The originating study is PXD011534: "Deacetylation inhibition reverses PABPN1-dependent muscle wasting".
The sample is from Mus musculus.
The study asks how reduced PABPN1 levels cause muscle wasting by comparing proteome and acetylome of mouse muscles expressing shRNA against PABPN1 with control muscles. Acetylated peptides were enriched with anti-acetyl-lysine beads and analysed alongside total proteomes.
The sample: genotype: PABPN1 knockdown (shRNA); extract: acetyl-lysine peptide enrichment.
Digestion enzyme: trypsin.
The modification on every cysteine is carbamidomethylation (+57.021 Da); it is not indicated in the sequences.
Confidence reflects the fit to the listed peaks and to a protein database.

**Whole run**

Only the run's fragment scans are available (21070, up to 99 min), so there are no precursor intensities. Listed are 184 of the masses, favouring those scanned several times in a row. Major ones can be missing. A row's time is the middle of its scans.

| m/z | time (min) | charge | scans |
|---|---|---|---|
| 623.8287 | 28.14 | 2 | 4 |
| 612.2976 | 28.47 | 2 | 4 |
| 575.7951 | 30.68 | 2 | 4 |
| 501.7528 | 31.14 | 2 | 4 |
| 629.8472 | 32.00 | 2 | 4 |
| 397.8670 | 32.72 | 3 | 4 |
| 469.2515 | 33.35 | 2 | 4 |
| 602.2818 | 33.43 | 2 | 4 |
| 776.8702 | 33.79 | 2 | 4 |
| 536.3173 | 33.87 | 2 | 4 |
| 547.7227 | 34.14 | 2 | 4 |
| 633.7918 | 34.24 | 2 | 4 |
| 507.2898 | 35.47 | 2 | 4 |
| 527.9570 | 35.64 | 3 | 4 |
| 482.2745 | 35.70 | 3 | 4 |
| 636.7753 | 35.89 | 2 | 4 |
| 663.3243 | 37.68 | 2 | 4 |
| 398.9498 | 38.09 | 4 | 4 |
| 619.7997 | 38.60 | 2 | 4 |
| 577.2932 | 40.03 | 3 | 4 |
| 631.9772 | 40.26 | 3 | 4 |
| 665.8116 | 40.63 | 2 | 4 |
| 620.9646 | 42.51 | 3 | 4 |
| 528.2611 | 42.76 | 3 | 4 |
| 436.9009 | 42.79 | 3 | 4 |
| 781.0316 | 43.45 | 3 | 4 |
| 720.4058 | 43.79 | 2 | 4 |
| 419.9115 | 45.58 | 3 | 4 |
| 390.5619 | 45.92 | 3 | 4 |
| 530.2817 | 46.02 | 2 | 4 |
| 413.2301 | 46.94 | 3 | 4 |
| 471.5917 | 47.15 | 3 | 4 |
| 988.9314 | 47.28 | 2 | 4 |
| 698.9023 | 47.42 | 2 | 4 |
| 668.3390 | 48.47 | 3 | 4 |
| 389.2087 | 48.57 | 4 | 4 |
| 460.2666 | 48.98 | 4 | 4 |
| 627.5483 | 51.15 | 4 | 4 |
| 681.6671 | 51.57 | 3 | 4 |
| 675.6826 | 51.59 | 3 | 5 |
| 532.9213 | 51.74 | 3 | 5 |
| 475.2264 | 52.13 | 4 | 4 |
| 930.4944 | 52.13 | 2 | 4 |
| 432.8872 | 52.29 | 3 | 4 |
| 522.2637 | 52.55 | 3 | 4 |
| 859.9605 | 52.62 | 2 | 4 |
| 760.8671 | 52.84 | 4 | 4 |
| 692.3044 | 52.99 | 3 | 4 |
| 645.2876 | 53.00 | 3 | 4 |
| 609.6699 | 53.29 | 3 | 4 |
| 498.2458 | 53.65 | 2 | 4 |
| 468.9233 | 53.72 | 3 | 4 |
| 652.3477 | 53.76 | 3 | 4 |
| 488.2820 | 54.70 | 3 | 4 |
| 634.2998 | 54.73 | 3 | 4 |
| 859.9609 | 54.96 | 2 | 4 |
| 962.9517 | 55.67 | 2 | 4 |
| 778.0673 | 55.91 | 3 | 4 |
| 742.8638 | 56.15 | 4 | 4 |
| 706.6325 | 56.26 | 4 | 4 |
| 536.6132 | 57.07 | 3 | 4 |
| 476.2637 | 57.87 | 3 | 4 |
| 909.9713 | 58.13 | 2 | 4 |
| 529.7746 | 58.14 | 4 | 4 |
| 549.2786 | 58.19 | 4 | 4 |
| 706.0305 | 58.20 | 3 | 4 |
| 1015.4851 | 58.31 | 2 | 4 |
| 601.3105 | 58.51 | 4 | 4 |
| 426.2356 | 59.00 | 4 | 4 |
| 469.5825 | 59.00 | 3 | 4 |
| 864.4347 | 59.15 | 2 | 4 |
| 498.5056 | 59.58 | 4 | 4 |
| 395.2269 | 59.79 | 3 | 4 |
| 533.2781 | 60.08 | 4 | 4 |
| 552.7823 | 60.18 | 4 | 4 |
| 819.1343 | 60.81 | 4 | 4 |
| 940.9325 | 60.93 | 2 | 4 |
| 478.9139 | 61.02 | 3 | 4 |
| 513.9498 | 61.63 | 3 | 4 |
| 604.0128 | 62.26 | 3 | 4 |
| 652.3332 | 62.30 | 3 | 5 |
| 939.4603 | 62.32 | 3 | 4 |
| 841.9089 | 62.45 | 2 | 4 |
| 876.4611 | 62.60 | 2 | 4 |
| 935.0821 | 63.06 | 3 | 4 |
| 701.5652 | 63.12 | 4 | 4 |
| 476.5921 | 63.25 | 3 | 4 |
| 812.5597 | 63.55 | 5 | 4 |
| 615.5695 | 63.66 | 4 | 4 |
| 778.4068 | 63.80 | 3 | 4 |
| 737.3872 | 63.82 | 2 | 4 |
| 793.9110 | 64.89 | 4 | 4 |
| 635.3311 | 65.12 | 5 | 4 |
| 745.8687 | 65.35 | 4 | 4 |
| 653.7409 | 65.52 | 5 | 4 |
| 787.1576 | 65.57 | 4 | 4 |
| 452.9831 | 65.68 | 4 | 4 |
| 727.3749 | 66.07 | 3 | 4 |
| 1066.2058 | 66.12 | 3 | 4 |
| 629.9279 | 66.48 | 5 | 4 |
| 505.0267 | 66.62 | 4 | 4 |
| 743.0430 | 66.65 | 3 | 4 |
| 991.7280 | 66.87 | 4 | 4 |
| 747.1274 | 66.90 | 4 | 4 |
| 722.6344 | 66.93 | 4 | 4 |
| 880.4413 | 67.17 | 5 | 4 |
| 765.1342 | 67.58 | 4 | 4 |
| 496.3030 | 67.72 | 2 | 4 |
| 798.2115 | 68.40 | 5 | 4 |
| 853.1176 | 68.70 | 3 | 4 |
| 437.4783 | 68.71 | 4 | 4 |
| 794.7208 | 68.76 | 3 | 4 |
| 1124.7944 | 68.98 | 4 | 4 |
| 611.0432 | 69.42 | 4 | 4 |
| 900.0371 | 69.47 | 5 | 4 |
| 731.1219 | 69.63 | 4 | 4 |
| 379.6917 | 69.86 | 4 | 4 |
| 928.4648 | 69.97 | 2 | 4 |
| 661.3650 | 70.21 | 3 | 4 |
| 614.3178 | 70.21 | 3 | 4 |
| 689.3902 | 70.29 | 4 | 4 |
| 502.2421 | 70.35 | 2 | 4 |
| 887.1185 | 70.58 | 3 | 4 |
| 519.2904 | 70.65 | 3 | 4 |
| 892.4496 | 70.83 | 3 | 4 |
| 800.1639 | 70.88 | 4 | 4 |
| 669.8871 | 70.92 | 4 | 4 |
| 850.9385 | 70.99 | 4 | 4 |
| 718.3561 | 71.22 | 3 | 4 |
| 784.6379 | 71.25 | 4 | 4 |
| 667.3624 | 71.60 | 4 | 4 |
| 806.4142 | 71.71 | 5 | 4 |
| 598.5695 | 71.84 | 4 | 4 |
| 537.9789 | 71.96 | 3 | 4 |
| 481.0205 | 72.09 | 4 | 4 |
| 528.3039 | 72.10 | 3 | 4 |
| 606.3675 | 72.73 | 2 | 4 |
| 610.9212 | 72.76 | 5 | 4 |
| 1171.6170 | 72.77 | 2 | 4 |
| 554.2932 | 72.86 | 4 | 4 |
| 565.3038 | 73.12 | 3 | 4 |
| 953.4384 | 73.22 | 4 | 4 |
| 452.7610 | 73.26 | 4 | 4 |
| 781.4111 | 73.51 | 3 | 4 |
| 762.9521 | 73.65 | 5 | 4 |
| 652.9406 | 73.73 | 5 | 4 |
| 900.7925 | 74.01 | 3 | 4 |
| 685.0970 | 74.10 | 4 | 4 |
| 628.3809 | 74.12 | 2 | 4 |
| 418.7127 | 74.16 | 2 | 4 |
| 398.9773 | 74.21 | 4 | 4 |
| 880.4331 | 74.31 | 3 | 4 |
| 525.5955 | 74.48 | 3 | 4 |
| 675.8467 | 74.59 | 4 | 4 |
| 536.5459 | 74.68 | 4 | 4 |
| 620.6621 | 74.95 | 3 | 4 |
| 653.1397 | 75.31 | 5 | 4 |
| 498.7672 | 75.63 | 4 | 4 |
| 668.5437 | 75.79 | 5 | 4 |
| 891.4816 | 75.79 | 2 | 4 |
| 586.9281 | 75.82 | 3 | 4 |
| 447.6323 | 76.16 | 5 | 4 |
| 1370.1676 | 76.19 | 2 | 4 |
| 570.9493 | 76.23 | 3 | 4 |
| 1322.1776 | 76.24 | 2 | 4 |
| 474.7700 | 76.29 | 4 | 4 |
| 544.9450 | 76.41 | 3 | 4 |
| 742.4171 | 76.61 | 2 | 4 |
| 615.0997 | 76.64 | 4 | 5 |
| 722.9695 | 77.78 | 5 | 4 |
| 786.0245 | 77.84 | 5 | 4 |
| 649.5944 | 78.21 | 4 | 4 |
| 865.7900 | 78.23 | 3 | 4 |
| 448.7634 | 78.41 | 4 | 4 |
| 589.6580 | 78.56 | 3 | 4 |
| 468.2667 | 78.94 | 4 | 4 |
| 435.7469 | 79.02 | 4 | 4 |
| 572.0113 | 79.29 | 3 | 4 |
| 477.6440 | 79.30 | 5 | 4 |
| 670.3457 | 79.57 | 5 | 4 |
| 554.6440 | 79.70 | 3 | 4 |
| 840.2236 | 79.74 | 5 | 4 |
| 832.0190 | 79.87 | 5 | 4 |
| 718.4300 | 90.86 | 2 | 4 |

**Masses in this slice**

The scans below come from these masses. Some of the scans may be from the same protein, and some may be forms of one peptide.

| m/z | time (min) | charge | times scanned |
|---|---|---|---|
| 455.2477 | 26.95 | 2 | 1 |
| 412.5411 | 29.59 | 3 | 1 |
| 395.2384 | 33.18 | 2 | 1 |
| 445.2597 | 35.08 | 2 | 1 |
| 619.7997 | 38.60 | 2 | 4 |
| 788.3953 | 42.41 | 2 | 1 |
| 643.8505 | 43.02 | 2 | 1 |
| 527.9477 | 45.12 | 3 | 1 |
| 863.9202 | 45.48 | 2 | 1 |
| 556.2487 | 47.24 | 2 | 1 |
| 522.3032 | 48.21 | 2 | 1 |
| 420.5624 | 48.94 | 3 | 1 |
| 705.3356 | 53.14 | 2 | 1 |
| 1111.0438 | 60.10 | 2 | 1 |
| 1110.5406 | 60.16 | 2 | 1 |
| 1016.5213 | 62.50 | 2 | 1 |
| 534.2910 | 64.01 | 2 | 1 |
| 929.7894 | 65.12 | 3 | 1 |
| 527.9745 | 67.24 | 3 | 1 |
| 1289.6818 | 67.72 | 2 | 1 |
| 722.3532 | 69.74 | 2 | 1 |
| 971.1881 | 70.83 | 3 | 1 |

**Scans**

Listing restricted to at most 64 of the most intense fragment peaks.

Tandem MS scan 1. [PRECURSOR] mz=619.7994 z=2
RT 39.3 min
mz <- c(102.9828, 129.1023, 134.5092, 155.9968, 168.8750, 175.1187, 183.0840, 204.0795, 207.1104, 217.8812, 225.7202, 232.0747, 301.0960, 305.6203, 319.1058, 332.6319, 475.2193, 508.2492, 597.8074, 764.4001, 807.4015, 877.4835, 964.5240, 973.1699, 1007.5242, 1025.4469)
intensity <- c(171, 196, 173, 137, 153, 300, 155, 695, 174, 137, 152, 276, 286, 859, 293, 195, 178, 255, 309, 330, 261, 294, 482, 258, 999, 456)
Best candidate: CASIQ[Deamidated]K[Acetyl]FGER, 0.50 / something unlisted, 0.50
Source protein: Albumin (ALB, P02769, Bos taurus), a common contaminant, if the peptide is right
Ions assigned: {"175.1187": "y1", "204.0795": "a2", "232.0747": "b2", "301.0960": "b3-H2O", "319.1058": "b3", "508.2492": "y4", "807.4015": "y6", "1007.5242": "y8"}

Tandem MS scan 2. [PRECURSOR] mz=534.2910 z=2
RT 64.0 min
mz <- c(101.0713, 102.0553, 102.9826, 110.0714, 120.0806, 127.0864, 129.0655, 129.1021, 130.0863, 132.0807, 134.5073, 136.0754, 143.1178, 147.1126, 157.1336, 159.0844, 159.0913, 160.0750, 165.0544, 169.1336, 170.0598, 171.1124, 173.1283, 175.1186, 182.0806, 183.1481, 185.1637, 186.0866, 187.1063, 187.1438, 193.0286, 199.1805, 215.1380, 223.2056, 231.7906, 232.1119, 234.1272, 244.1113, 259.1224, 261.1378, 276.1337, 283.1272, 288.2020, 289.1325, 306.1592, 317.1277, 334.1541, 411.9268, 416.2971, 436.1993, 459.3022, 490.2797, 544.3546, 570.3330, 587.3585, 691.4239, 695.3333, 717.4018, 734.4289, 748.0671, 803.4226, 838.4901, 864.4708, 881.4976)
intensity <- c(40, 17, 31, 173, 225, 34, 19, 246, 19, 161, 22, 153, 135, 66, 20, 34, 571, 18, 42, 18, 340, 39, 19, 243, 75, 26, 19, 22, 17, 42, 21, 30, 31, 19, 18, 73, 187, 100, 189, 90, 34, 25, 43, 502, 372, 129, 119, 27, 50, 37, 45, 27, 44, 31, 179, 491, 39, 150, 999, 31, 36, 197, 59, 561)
Best candidate: WFFQK[Carbamyl]LR, 0.90
Source protein: Large ribosomal subunit protein eL27 (Rpl27, P61358)
Ions assigned: {"101.0713": "Imm-Q", "120.0806": "Imm-F", "159.0913": "Imm-W", "175.1186": "y1", "276.1337": "internal-FQ", "288.2020": "y2", "306.1592": "a2", "334.1541": "b2", "459.3022": "y3", "570.3330": "y4-NH3", "587.3585": "y4", "717.4018": "y5-NH3", "734.4289": "y5", "864.4708": "y6-NH3", "881.4976": "y6"}

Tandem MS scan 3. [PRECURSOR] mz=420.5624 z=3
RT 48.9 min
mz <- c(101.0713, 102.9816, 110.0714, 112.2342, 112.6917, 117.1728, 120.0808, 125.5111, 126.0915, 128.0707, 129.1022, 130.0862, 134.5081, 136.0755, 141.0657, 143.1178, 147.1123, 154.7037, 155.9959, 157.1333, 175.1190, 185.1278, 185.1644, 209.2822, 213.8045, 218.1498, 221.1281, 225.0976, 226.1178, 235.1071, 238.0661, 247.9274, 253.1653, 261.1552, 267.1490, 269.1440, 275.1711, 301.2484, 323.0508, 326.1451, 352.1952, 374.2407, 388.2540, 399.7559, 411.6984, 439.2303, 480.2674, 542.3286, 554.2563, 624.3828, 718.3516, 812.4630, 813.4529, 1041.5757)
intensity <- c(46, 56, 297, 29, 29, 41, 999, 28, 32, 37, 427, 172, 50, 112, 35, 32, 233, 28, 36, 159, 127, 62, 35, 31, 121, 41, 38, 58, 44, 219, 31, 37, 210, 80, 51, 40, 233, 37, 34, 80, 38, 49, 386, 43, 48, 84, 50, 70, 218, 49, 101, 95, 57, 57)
Best candidate: HSTLDFK[Acetyl]LGAK with an M+1 precursor, 0.98
Source protein: Spermine synthase (Sms, P97355)
Ions assigned: {"110.0714": "Imm-H", "120.0808": "Imm-F", "126.0915": "Imm-K(ac)-NH3", "129.1022": "y1-H2O", "130.0862": "y1-NH3", "143.1178": "Imm-K(ac)", "147.1123": "y1", "218.1498": "y2", "225.0976": "b2", "275.1711": "y3", "326.1451": "b3", "388.2540": "y4", "439.2303": "b4", "554.2563": "b5"}

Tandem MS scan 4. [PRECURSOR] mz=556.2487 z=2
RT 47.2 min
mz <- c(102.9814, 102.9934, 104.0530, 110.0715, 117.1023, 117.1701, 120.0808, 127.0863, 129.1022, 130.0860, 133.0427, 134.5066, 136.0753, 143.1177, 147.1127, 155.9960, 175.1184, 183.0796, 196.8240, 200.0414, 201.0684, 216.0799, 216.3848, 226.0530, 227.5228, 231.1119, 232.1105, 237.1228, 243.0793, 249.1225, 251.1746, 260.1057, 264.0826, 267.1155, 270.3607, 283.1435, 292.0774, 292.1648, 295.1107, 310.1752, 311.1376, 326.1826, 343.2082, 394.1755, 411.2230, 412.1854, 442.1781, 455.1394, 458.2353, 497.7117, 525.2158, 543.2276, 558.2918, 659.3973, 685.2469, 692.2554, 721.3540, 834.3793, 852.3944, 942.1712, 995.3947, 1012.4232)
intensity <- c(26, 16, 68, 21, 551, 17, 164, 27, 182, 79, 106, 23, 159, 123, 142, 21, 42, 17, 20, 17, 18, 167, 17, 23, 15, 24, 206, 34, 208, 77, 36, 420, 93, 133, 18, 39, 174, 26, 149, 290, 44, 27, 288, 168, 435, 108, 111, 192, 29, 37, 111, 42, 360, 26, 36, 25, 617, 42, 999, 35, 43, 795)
Best candidate: VCMYFTYK, 0.99
Source protein: Elongin-C (Eloc, P83940)
Ions assigned: {"104.0530": "Imm-M", "120.0808": "Imm-F", "129.1022": "y1-H2O", "130.0860": "y1-NH3", "133.0427": "Imm-C(cam)", "136.0753": "Imm-Y", "147.1127": "y1", "231.1119": "internal-FT-H2O", "232.1105": "a2", "249.1225": "internal-FT", "260.1057": "b2", "264.0826": "internal-CM-CO", "267.1155": "internal-MY-CO", "283.1435": "internal-YF-CO", "292.0774": "internal-CM", "292.1648": "y2-H2O", "295.1107": "internal-MY", "310.1752": "y2", "311.1376": "internal-YF", "394.1755": "internal-YFT-H2O", "411.2230": "y3", "412.1854": "internal-YFT", "442.1781": "internal-MYF", "455.1394": "internal-CMY", "497.7117": "y7-H2O^2", "543.2276": "internal-MYFT", "558.2918": "y4", "721.3540": "y5", "834.3793": "y6-H2O", "852.3944": "y6", "995.3947": "y7-NH3", "1012.4232": "y7"}

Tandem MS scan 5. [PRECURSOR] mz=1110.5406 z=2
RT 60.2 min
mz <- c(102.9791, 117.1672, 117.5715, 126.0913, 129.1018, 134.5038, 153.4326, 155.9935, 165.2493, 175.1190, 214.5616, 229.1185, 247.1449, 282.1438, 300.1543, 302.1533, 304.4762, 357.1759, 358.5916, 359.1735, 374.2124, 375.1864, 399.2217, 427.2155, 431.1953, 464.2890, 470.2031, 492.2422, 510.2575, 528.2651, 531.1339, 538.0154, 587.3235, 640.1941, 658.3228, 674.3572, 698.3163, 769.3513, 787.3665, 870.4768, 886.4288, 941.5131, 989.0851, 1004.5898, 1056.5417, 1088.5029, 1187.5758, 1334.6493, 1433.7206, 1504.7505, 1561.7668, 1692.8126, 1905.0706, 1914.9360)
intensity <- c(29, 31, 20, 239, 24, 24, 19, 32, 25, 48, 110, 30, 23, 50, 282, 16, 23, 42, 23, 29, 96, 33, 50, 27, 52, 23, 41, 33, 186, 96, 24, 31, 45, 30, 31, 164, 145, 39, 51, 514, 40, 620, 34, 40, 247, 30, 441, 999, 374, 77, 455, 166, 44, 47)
Best candidate: EVEK[Acetyl]MGAVFMDAPVSGGVGAAR, 0.99
Source protein: 3-hydroxyisobutyrate dehydrogenase, mitochondrial (Hibadh, Q99L13)
Ions assigned: {"126.0913": "Imm-K(ac)-NH3", "175.1190": "y1", "229.1185": "b2", "247.1449": "internal-VF", "282.1438": "internal-EK[Acetyl]-H2O", "300.1543": "internal-EK[Acetyl]", "302.1533": "internal-K[Acetyl]M", "359.1735": "internal-K[Acetyl]MG", "374.2124": "y4", "399.2217": "internal-VEK[Acetyl]", "431.1953": "internal-EK[Acetyl]M", "510.2575": "b4-H2O", "528.2651": "b4", "587.3235": "y7", "674.3572": "y8", "698.3163": "b6-H2O", "769.3513": "b7-H2O", "787.3665": "b7", "870.4768": "y10", "886.4288": "b8", "941.5131": "y11", "1056.5417": "y12", "1187.5758": "y13", "1334.6493": "y14", "1433.7206": "y15", "1504.7505": "y16", "1561.7668": "y17", "1692.8126": "y18"}

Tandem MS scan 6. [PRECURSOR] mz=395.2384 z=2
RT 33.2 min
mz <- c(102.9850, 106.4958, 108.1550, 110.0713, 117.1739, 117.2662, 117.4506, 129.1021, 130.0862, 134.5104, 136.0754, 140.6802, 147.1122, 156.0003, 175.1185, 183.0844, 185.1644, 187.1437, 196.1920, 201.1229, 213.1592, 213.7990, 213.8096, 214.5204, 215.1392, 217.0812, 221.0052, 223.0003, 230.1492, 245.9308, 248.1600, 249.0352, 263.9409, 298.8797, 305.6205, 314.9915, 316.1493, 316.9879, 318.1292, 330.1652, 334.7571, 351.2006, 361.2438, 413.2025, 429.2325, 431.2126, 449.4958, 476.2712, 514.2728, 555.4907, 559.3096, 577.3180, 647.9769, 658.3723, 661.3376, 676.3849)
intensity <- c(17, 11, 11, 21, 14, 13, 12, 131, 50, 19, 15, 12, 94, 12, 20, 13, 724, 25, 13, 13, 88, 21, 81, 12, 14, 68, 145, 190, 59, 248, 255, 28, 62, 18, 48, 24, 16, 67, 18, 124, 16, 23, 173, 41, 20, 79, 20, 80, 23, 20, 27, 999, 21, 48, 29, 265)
Best candidate: LVTDLTK, 0.95
Source protein: Albumin (ALB, P02769, Bos taurus), a common contaminant
Ions assigned: {"129.1021": "y1-H2O", "130.0862": "y1-NH3", "147.1122": "y1", "185.1644": "a2", "187.1437": "internal-LT-CO", "201.1229": "internal-VT", "213.1592": "b2", "215.1392": "internal-LT", "217.0812": "internal-TD", "230.1492": "y2-H2O", "248.1600": "y2", "316.1493": "internal-VTD", "330.1652": "internal-TDL", "361.2438": "y3", "429.2325": "b4", "431.2126": "internal-TDLT", "476.2712": "y4", "559.3096": "y5-H2O", "577.3180": "y5", "658.3723": "y6-H2O", "676.3849": "y6"}

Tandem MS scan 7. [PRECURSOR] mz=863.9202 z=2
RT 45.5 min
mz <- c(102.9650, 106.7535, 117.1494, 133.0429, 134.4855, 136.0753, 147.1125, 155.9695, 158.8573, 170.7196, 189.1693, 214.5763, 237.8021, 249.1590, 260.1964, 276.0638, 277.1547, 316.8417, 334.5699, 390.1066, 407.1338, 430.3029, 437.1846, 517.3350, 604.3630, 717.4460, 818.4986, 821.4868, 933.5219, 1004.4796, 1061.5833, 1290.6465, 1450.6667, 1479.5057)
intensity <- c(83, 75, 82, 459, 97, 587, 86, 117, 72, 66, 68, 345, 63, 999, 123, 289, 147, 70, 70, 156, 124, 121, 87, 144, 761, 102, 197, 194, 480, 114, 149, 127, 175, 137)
Best candidate: YICDNQDTISSK[Acetyl]LK, 0.99
Source protein: Albumin (ALB, P02769, Bos taurus), a common contaminant
Ions assigned: {"133.0429": "Imm-C(cam)", "136.0753": "Imm-Y", "147.1125": "y1", "249.1590": "a2", "260.1964": "y2", "276.0638": "internal-CD", "277.1547": "b2", "390.1066": "internal-CDN", "430.3029": "y3", "437.1846": "b3", "517.3350": "y4", "604.3630": "y5", "717.4460": "y6", "818.4986": "y7", "933.5219": "y8", "1061.5833": "y9", "1290.6465": "y11", "1450.6667": "y12"}

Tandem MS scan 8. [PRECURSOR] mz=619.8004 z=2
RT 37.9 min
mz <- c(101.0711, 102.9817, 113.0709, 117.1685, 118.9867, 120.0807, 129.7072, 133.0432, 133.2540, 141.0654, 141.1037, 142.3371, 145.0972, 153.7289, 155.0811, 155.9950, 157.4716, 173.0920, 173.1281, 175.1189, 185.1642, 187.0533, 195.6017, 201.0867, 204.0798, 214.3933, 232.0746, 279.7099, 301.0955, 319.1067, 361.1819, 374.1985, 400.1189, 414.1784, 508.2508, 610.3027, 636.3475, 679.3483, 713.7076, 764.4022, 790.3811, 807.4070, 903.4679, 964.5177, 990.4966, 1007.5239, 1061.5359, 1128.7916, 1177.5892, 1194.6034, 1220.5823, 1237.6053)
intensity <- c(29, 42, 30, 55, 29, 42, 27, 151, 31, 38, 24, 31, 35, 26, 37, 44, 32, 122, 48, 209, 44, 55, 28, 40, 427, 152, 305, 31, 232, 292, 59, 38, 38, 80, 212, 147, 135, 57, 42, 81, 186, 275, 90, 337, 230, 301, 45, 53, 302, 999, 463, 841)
Best candidate: CASIQK[Carbamyl]FGER, 0.85 / something unlisted, 0.15
Source protein: Albumin (ALB, P02769, Bos taurus), a common contaminant
Ions assigned: {"101.0711": "Imm-Q", "120.0807": "Imm-F", "133.0432": "a1", "175.1189": "y1", "204.0798": "a2", "232.0746": "b2", "301.0955": "b3-H2O", "319.1067": "b3", "361.1819": "y3", "414.1784": "b4-H2O", "508.2508": "y4", "679.3483": "y5", "790.3811": "y6-NH3", "807.4070": "y6", "903.4679": "y7-NH3", "990.4966": "y8-NH3", "1007.5239": "y8", "1061.5359": "y9-NH3"}

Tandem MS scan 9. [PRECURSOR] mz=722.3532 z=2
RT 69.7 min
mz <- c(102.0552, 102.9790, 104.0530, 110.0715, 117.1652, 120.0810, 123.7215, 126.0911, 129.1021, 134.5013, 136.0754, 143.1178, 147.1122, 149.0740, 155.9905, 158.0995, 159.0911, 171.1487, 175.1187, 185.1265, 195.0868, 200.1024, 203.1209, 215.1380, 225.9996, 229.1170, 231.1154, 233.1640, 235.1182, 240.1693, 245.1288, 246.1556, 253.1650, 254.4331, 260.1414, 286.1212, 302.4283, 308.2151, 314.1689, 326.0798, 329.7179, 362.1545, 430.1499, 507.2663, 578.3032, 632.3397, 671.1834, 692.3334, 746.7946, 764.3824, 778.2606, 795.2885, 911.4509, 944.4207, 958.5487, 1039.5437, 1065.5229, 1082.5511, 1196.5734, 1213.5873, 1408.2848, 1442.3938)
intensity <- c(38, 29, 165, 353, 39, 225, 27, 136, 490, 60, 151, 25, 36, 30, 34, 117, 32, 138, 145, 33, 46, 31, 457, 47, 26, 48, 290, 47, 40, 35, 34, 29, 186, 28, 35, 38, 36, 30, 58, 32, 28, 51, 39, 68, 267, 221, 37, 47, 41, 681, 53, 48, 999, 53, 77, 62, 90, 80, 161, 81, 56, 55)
Best candidate: MVMK[Acetyl]FWANFAR with an M+1 precursor, 0.99
Source protein: Carboxylesterase 1D (Ces1d, Q8VCT4) (or a close relative)
Ions assigned: {"104.0530": "Imm-M", "120.0810": "Imm-F", "126.0911": "Imm-K(ac)-NH3", "143.1178": "Imm-K(ac)", "159.0911": "Imm-W", "175.1187": "y1", "203.1209": "a2", "231.1154": "b2", "246.1556": "y2", "362.1545": "b3", "507.2663": "y4", "578.3032": "y5", "764.3824": "y6", "911.4509": "y7"}

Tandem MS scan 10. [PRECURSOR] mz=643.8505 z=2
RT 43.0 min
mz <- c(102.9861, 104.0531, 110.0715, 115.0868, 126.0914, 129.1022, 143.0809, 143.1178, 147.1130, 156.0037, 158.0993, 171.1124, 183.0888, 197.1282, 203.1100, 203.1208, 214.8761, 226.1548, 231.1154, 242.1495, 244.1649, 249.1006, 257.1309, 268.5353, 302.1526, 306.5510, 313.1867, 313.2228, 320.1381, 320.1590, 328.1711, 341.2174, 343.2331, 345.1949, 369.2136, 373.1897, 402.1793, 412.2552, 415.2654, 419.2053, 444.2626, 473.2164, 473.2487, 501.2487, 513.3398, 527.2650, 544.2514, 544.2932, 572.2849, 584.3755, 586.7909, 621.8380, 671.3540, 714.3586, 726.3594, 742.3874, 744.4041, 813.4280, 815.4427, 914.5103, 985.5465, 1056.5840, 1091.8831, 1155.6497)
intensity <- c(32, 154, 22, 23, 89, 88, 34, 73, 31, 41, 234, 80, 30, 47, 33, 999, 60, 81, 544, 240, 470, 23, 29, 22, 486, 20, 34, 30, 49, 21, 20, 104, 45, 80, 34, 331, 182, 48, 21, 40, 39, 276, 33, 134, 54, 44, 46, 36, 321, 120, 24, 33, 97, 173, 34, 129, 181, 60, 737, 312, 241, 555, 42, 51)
Best candidate: MVAAVACAK[Acetyl]VPK, 0.99
Source protein: Methylcrotonoyl-CoA carboxylase beta chain, mitochondrial (Mccc2, Q3ULD5)
Ions assigned: {"104.0531": "Imm-M", "115.0868": "internal-AA-CO", "126.0914": "Imm-K(ac)-NH3", "129.1022": "y1-H2O", "143.0809": "internal-AA", "143.1178": "Imm-K(ac)", "147.1130": "y1", "171.1124": "internal-VA", "197.1282": "internal-VP", "203.1208": "a2", "226.1548": "y2-H2O", "231.1154": "b2", "242.1495": "internal-AK[Acetyl]", "244.1649": "y2", "302.1526": "b3", "313.1867": "internal-AAVA", "341.2174": "internal-AK[Acetyl]V", "343.2331": "y3", "345.1949": "a4", "373.1897": "b4", "402.1793": "internal-CAK[Acetyl]", "473.2164": "internal-ACAK[Acetyl]", "501.2487": "internal-CAK[Acetyl]V", "513.3398": "y4", "584.3755": "y5", "744.4041": "y6", "815.4427": "y7", "914.5103": "y8", "985.5465": "y9", "1056.5840": "y10", "1155.6497": "y11"}

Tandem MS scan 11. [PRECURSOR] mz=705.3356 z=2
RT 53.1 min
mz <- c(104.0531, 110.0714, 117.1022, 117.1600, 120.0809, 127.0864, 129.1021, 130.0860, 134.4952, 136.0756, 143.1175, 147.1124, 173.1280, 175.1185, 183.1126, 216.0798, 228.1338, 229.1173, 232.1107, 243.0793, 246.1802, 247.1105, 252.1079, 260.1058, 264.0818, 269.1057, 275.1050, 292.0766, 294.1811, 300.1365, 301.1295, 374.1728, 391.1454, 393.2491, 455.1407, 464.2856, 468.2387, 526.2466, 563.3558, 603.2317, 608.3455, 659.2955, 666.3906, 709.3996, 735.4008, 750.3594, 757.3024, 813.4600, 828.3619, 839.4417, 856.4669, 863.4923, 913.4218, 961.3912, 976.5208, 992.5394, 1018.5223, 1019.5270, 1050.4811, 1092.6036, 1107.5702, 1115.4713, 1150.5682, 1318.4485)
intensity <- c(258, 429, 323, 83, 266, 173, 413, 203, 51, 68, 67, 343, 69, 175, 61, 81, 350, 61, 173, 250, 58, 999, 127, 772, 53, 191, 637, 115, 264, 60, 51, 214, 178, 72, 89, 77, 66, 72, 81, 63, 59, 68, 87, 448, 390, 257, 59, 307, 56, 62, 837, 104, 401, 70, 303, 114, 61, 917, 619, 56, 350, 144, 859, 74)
Relative to scan 4, the neutral mass is about 298.17 Da heavier. Recurring here: that scan's b2. Shifted by that mass: scan 4's y2 to 608.3455 (y4 here), y3 to 709.3996 (y5 here), y4 to 856.4669 (y6 here), y5 to 1019.5270 (y7 here), y6 to 1150.5682 (y8 here).
Best candidate: VCMYFTYK[Carbamyl]VR, 0.90
Source protein: Elongin-C (Eloc, P83940)
Ions assigned: {"104.0531": "Imm-M", "120.0809": "Imm-F", "136.0756": "Imm-Y", "175.1185": "y1", "232.1107": "a2", "260.1058": "b2", "391.1454": "b3", "455.1407": "internal-CMY", "608.3455": "y4", "709.3996": "y5", "839.4417": "y6-NH3", "856.4669": "y6", "1019.5270": "y7", "1150.5682": "y8"}

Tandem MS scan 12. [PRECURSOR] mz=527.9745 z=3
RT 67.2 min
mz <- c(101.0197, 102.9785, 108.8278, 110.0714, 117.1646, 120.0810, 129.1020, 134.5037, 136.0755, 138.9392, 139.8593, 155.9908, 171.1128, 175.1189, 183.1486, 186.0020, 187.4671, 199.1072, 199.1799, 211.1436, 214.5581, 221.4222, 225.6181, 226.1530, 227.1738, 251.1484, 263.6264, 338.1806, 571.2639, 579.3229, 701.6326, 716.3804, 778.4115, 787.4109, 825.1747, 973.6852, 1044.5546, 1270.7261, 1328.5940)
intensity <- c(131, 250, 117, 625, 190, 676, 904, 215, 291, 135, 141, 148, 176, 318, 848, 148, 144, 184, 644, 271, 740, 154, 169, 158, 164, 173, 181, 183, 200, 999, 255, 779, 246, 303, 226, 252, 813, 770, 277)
Best candidate: TPILLGSLAHQIYR, 0.99
Source protein: 3-hydroxyisobutyrate dehydrogenase, mitochondrial (Hibadh, Q99L13)
Ions assigned: {"110.0714": "Imm-H", "136.0755": "Imm-Y", "171.1128": "a2", "175.1189": "y1", "183.1486": "internal-PI-CO", "199.1072": "b2", "199.1799": "internal-IL-CO", "211.1436": "internal-PI", "227.1738": "internal-IL", "338.1806": "y2", "579.3229": "y4", "716.3804": "y5", "787.4109": "y6", "1044.5546": "y9", "1270.7261": "y11"}

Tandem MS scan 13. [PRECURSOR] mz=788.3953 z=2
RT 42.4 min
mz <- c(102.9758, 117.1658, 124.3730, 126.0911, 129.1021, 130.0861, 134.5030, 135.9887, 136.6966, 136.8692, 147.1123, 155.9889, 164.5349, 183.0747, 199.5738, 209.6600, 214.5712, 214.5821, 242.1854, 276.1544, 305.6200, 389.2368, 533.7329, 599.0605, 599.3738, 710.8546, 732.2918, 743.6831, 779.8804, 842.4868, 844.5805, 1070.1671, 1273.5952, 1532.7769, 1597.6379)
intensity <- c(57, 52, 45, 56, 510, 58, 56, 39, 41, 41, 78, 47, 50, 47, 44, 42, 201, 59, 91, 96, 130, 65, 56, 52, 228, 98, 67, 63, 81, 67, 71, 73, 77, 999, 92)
Best candidate: LKECCDK[Acetyl]PLLEK with an M+1 precursor, 0.55 / LK[Acetyl]ECCDKPLLEK with an M+1 precursor, 0.30 / something unlisted, 0.15
Source protein: Albumin (ALB, P02769, Bos taurus), a common contaminant
Ions assigned for the leading candidate: {"126.0911": "Imm-K(ac)-NH3", "129.1021": "y1-H2O", "130.0861": "y1-NH3", "147.1123": "y1", "242.1854": "b2", "276.1544": "y2", "389.2368": "y3", "599.3738": "y5"}

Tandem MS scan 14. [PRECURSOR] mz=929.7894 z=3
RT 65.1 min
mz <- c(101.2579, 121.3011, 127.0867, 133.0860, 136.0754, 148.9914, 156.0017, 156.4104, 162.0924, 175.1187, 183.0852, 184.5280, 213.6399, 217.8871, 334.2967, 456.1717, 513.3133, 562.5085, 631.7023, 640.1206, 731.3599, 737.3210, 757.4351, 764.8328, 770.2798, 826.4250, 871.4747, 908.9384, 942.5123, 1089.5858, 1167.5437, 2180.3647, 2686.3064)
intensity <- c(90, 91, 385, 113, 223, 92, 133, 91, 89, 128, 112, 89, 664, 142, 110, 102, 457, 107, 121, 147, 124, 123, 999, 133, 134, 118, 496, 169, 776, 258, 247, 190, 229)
Best candidate: GHQDVEAAQAEYVEK[Acetyl]FANPFPAAVR with an M+1 precursor, 0.85 / something unlisted, 0.15
Source protein: Propionyl-CoA carboxylase beta chain, mitochondrial (Pccb, Q99MN9)
Ions assigned: {"136.0754": "Imm-Y", "175.1187": "y1", "513.3133": "y5", "737.3210": "b7", "757.4351": "y7", "871.4747": "y8", "942.5123": "y9", "1089.5858": "y10"}

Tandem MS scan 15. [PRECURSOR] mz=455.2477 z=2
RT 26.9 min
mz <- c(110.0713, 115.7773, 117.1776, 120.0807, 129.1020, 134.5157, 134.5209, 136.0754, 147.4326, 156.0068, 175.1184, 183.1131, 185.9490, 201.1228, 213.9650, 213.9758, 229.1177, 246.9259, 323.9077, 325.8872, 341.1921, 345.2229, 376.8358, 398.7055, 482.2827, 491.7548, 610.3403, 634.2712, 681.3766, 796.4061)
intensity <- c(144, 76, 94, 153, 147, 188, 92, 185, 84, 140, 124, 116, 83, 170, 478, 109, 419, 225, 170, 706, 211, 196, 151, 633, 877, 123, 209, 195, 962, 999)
Best candidate: IDAQHK[Acetyl]R, 0.99
Source protein: Propionyl-CoA carboxylase beta chain, mitochondrial (Pccb, Q99MN9)
Ions assigned: {"110.0713": "Imm-H", "175.1184": "y1", "201.1228": "a2", "229.1177": "b2", "341.1921": "y5^2", "345.2229": "y2", "398.7055": "y6^2", "482.2827": "y3", "610.3403": "y4", "681.3766": "y5", "796.4061": "y6"}

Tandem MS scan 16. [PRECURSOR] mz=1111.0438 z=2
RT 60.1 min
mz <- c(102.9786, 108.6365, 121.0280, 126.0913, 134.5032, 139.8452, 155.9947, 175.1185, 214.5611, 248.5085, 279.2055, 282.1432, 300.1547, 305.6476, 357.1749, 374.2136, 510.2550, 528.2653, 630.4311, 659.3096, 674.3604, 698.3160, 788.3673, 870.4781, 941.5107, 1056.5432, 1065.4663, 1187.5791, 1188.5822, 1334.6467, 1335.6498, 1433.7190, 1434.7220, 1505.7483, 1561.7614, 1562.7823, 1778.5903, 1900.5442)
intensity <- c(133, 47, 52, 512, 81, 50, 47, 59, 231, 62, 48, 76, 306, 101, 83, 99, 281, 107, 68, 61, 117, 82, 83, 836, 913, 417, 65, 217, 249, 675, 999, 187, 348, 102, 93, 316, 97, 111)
Best candidate: EVEK[Acetyl]MGAVFMDAPVSGGVGAAR with an M+1 precursor, 0.99
Source protein: 3-hydroxyisobutyrate dehydrogenase, mitochondrial (Hibadh, Q99L13)
Ions assigned: {"126.0913": "Imm-K(ac)-NH3", "175.1185": "y1", "282.1432": "internal-EK[Acetyl]-H2O", "300.1547": "internal-EK[Acetyl]", "374.2136": "y4", "510.2550": "b4-H2O", "528.2653": "b4", "659.3096": "b5", "674.3604": "y8", "698.3160": "b6-H2O", "870.4781": "y10", "941.5107": "y11", "1056.5432": "y12", "1187.5791": "y13", "1188.5822": "y13 M+1", "1334.6467": "y14", "1335.6498": "y14 M+1", "1433.7190": "y15", "1434.7220": "y15 M+1", "1561.7614": "y17"}

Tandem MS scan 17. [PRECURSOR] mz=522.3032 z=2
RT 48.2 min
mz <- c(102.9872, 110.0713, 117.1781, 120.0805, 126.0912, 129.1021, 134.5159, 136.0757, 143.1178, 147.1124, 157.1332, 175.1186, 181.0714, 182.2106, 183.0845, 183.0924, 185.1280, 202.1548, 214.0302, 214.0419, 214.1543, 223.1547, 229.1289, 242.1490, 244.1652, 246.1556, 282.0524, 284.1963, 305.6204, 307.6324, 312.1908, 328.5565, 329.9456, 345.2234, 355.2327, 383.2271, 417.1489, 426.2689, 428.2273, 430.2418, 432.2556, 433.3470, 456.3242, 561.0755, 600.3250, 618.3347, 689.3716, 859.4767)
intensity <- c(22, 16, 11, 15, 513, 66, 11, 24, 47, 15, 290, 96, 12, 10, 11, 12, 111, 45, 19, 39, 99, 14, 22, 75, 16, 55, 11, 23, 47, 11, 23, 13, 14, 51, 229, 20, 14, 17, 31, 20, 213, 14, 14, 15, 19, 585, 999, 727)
Best candidate: ALK[Acetyl]AWSVAR, 0.99
Source protein: Albumin (ALB, P02769, Bos taurus), a common contaminant
Ions assigned: {"126.0912": "Imm-K(ac)-NH3", "143.1178": "Imm-K(ac)", "157.1332": "a2", "175.1186": "y1", "185.1280": "b2", "214.1543": "internal-K[Acetyl]A-CO", "229.1289": "y2-NH3", "242.1490": "internal-K[Acetyl]A", "246.1556": "y2", "284.1963": "internal-LK[Acetyl]", "345.2234": "y3", "355.2327": "b3", "426.2689": "b4", "428.2273": "internal-K[Acetyl]AW", "430.2418": "y7^2", "432.2556": "y4", "600.3250": "y5-H2O", "618.3347": "y5", "689.3716": "y6", "859.4767": "y7"}

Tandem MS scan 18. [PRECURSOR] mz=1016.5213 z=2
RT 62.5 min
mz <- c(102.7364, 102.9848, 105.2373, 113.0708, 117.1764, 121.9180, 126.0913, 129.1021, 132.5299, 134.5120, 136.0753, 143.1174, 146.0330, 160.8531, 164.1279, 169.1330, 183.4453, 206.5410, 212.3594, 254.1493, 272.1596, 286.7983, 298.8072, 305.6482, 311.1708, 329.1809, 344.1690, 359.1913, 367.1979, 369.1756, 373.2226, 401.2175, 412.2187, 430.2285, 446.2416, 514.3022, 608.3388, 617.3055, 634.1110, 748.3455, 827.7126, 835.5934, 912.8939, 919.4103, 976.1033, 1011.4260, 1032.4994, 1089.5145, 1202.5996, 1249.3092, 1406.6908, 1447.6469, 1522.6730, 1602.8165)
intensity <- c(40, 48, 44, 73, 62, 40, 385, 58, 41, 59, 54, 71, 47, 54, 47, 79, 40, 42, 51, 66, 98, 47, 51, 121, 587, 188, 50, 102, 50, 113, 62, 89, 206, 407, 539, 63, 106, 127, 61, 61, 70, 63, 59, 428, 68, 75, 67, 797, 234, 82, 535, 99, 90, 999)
Best candidate: ASK[Acetyl]TPVGFIGLGNMGNPMAK, 0.99
Source protein: 3-hydroxyisobutyrate dehydrogenase, mitochondrial (Hibadh, Q99L13)
Ions assigned: {"126.0913": "Imm-K(ac)-NH3", "129.1021": "y1-H2O", "143.1174": "Imm-K(ac)", "254.1493": "internal-PVG", "272.1596": "internal-K[Acetyl]T", "311.1708": "b3-H2O", "329.1809": "b3", "359.1913": "internal-SK[Acetyl]T", "401.2175": "internal-PVGF", "412.2187": "b4-H2O", "430.2285": "b4", "446.2416": "y4", "514.3022": "internal-PVGFI", "608.3388": "b6-H2O", "617.3055": "y6", "748.3455": "y7", "919.4103": "y9", "1032.4994": "y10", "1089.5145": "y11", "1202.5996": "y12", "1406.6908": "y14", "1602.8165": "y16"}

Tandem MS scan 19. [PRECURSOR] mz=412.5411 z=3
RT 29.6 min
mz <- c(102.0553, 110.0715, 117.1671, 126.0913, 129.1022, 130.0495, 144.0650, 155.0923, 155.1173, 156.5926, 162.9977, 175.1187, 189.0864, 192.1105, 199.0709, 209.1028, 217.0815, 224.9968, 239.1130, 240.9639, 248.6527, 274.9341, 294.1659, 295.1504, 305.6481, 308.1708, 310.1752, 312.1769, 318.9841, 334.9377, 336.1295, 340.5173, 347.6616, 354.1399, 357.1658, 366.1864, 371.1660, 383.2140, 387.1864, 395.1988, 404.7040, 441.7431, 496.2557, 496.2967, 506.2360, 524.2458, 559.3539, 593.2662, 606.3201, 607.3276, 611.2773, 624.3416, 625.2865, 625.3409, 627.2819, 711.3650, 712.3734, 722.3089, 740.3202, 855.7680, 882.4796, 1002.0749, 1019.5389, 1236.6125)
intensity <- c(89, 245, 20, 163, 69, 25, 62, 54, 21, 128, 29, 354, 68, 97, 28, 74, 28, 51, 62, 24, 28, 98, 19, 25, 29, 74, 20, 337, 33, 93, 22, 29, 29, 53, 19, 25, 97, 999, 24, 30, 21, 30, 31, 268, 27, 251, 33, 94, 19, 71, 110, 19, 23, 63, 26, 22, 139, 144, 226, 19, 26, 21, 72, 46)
Best candidate: DTHK[Acetyl]SEIAHR, 0.99
Source protein: Albumin (ALB, P02769, Bos taurus), a common contaminant
Ions assigned: {"102.0553": "Imm-E", "110.0715": "Imm-H", "126.0913": "Imm-K(ac)-NH3", "156.5926": "y2^2", "175.1187": "y1", "189.0864": "a2", "192.1105": "y3^2", "199.0709": "b2-H2O", "209.1028": "internal-AH", "217.0815": "b2", "239.1130": "internal-TH", "248.6527": "y4^2", "294.1659": "y2-H2O", "295.1504": "y2-NH3", "308.1708": "internal-HK[Acetyl]", "312.1769": "y2", "336.1295": "b3-H2O", "340.5173": "y8^3", "354.1399": "b3", "366.1864": "y3-NH3", "383.2140": "y3", "387.1864": "internal-K[Acetyl]SE", "441.7431": "y7^2", "496.2967": "y4", "506.2360": "b4-H2O", "524.2458": "b4", "593.2662": "b5-H2O", "607.3276": "y5-H2O", "611.2773": "b5", "625.3409": "y5", "712.3734": "y6", "722.3089": "b6-H2O", "740.3202": "b6", "882.4796": "y7", "1019.5389": "y8"}

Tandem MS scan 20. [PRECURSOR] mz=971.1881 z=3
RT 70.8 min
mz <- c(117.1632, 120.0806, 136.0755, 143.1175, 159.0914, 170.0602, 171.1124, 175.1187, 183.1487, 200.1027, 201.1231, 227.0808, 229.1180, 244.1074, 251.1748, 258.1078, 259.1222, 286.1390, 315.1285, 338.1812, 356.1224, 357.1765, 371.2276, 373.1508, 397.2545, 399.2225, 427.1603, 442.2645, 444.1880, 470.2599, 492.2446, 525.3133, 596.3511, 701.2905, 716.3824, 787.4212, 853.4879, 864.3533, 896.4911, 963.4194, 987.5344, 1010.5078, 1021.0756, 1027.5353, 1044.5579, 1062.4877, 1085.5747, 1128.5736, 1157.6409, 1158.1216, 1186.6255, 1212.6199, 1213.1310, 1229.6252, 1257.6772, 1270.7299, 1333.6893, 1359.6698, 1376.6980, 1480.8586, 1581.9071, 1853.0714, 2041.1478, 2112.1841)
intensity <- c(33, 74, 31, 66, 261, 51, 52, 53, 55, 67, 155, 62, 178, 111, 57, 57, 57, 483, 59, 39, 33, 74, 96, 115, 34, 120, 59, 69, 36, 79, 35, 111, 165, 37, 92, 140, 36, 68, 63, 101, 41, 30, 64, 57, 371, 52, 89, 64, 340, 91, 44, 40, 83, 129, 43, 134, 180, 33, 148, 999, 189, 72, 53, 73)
Against scan 12, the neutral mass is about 1329.64 Da heavier. The peaks in common include scan 12's y1, y2, y5, y6, y9 and y11.
Best candidate: DLGLAQDSATSTK[Acetyl]TPILLGSLAHQIYR, 0.99
Source protein: 3-hydroxyisobutyrate dehydrogenase, mitochondrial (Hibadh, Q99L13)
Ions assigned: {"136.0755": "Imm-Y", "143.1175": "Imm-K(ac)", "171.1124": "internal-LG", "175.1187": "y1", "200.1027": "internal-AQ", "201.1231": "a2", "229.1180": "b2", "286.1390": "b3", "315.1285": "internal-AQD", "338.1812": "y2", "371.2276": "a4", "399.2225": "b4", "442.2645": "a5", "470.2599": "b5", "716.3824": "y5", "787.4212": "y6", "987.5344": "y8", "1021.0756": "y18^2", "1027.5353": "y9-NH3", "1044.5579": "y9", "1157.6409": "y10", "1158.1216": "b23-H2O^2", "1213.1310": "y22-NH3^2", "1270.7299": "y11", "1480.8586": "y13", "1581.9071": "y14", "1853.0714": "y16", "2041.1478": "y18", "2112.1841": "y19"}

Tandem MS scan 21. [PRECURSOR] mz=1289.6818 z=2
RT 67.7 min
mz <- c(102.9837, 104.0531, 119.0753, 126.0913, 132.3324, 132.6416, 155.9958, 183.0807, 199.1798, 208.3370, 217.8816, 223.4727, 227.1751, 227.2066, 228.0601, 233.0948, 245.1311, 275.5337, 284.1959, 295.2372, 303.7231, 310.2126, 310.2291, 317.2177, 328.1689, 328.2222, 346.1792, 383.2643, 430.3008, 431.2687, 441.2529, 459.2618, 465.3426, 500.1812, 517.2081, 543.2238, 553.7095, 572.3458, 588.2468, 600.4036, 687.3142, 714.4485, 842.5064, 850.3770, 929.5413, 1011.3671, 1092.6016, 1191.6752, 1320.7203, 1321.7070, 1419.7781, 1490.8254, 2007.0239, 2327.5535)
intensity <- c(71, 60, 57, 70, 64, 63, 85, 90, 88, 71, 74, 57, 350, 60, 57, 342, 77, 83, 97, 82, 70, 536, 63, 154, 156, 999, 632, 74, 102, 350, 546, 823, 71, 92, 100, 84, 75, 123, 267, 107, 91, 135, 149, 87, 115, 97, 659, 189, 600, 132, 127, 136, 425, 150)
Best candidate: IITMLPSSMNAVEVYSGANGILK[Acetyl]K, 0.98
Source protein: 3-hydroxyisobutyrate dehydrogenase, mitochondrial (Hibadh, Q99L13)
Ions assigned: {"104.0531": "Imm-M", "126.0913": "Imm-K(ac)-NH3", "199.1798": "a2", "227.1751": "b2", "233.0948": "internal-TM", "245.1311": "internal-ML", "284.1959": "internal-LK[Acetyl]", "310.2126": "b3-H2O", "317.2177": "y2", "328.1689": "internal-ITM-H2O", "328.2222": "b3", "346.1792": "internal-ITM", "430.3008": "y3", "431.2687": "a4", "441.2529": "b4-H2O", "459.2618": "b4", "517.2081": "internal-PSSMN", "572.3458": "b5", "588.2468": "internal-PSSMNA", "600.4036": "y5", "714.4485": "y6", "842.5064": "y8", "929.5413": "y9", "1092.6016": "y10", "1191.6752": "y11", "1320.7203": "y12", "1419.7781": "y13", "1490.8254": "y14", "2007.0239": "y19"}

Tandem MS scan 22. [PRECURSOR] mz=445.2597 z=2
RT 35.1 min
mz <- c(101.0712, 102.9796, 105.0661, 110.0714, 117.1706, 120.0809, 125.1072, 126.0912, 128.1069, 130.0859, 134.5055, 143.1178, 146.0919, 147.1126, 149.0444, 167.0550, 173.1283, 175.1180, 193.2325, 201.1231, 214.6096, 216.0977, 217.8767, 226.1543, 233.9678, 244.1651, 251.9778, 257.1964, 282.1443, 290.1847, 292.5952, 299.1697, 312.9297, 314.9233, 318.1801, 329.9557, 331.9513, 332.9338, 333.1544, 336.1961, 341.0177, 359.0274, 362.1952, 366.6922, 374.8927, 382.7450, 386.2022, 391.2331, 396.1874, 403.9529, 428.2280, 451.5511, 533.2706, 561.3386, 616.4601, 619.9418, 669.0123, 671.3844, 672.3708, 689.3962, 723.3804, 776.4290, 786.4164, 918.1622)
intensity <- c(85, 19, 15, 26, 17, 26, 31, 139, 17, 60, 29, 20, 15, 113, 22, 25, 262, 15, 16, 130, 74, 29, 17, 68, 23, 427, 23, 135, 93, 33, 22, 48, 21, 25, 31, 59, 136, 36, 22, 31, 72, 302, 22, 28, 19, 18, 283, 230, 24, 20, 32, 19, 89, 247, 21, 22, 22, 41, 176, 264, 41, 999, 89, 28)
Best candidate: LSQK[Acetyl]FPK, 0.99
Source protein: Albumin (ALB, P02769, Bos taurus), a common contaminant
Ions assigned: {"101.0712": "Imm-Q", "120.0809": "Imm-F", "126.0912": "Imm-K(ac)-NH3", "130.0859": "y1-NH3", "143.1178": "Imm-K(ac)", "147.1126": "y1", "173.1283": "a2", "201.1231": "b2", "216.0977": "internal-SQ", "226.1543": "y2-H2O", "244.1651": "y2", "290.1847": "internal-K[Acetyl]F-CO", "299.1697": "internal-QK[Acetyl]", "318.1801": "internal-K[Acetyl]F", "386.2022": "internal-SQK[Acetyl]", "391.2331": "y3", "533.2706": "internal-SQK[Acetyl]F", "561.3386": "y4", "672.3708": "y5-NH3", "689.3962": "y5", "776.4290": "y6"}

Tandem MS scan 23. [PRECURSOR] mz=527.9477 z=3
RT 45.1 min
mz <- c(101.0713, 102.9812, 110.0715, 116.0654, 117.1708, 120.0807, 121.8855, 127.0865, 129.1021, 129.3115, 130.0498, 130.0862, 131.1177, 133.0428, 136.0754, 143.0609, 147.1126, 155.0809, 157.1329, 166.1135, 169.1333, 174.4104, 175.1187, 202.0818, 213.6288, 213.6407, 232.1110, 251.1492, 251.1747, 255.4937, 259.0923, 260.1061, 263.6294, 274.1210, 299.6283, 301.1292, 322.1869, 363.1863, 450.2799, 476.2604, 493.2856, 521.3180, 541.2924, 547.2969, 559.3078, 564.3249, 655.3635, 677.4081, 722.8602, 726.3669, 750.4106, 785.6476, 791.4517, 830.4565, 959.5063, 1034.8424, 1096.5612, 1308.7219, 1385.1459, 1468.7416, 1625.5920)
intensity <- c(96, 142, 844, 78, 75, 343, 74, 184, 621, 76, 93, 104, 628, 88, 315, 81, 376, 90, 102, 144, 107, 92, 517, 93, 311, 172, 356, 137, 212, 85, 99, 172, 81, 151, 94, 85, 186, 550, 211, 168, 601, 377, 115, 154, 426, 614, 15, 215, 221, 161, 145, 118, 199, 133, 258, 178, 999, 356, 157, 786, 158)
Best candidate: LCVLHEK[Acetyl]TPVSEK, 0.99
Source protein: Albumin (ALB, P02769, Bos taurus), a common contaminant
Ions assigned: {"110.0715": "Imm-H", "129.1021": "y1-H2O", "130.0862": "y1-NH3", "133.0428": "Imm-C(cam)", "147.1126": "y1", "274.1210": "b2", "363.1863": "y3", "541.2924": "y5-H2O", "559.3078": "y5", "726.3669": "y12-NH3^2", "830.4565": "y7", "959.5063": "y8", "1096.5612": "y9", "1308.7219": "y11", "1468.7416": "y12"}

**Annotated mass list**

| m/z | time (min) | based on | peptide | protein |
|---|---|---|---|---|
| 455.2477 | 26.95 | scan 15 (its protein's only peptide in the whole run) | IDAQHK[Acetyl]R | Pccb (rests on one peptide) |
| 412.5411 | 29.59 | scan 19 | DTHK[Acetyl]SEIAHR | ALB of Bos taurus, a contaminant |
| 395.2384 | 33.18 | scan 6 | LVTDLTK | ALB of Bos taurus, a contaminant |
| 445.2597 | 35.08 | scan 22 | LSQK[Acetyl]FPK | ALB of Bos taurus, a contaminant |
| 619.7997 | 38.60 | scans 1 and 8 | CASIQK[Carbamyl]FGER | ALB of Bos taurus, a contaminant |
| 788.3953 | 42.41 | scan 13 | LKECCDK[Acetyl]PLLEK with an M+1 precursor (site uncertain) | ALB of Bos taurus, a contaminant |
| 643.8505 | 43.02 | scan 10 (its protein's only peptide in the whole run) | MVAAVACAK[Acetyl]VPK | Mccc2 (rests on one peptide) |
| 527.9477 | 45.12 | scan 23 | LCVLHEK[Acetyl]TPVSEK | ALB of Bos taurus, a contaminant |
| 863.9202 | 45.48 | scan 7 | YICDNQDTISSK[Acetyl]LK | ALB of Bos taurus, a contaminant |
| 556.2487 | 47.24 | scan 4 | VCMYFTYK | Eloc |
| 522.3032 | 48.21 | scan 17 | ALK[Acetyl]AWSVAR | ALB of Bos taurus, a contaminant |
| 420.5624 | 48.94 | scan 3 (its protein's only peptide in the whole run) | HSTLDFK[Acetyl]LGAK with an M+1 precursor | Sms (rests on one peptide) |
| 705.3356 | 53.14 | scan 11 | VCMYFTYK[Carbamyl]VR | Eloc |
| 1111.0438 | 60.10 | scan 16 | EVEK[Acetyl]MGAVFMDAPVSGGVGAAR with an M+1 precursor | Hibadh |
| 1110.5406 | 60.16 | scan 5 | EVEK[Acetyl]MGAVFMDAPVSGGVGAAR | Hibadh |
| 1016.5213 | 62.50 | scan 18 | ASK[Acetyl]TPVGFIGLGNMGNPMAK | Hibadh |
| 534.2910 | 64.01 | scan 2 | WFFQK[Carbamyl]LR | Rpl27 |
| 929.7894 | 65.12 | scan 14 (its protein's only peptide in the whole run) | GHQDVEAAQAEYVEK[Acetyl]FANPFPAAVR with an M+1 precursor | Pccb (rests on one peptide) |
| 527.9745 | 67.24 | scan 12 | TPILLGSLAHQIYR | Hibadh |
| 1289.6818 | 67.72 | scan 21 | IITMLPSSMNAVEVYSGANGILK[Acetyl]K | Hibadh |
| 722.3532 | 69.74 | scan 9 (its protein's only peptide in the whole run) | MVMK[Acetyl]FWANFAR with an M+1 precursor | Ces1d (or a close relative) (rests on one peptide) |
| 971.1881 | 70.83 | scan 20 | DLGLAQDSATSTK[Acetyl]TPILLGSLAHQIYR | Hibadh |

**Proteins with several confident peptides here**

- Scans 4 and 11: 2 peptides of Elongin-C (Eloc, P83940). These scans cover residues 73-82 of its 112 residues.
- Scans 5, 12, 16, 18, 20 and 21: 5 peptides of 3-hydroxyisobutyrate dehydrogenase, mitochondrial (Hibadh, Q99L13). These scans cover residues 36-55, 98-121, 145-166 and 284-310 of its 335 residues.
- Scans 6, 7, 8, 13, 17, 19, 22 and 23: 8 peptides of Albumin (ALB, P02769, Bos taurus), a common contaminant. These scans cover residues 25-34, 223-248, 257-263, 286-309 and 483-495 of its 607 residues. Scan 1 may belong here too.
- Scans 14 and 15: 2 peptides of Propionyl-CoA carboxylase beta chain, mitochondrial (Pccb, Q99MN9). These scans cover residues 57-63 and 477-501 of its 541 residues.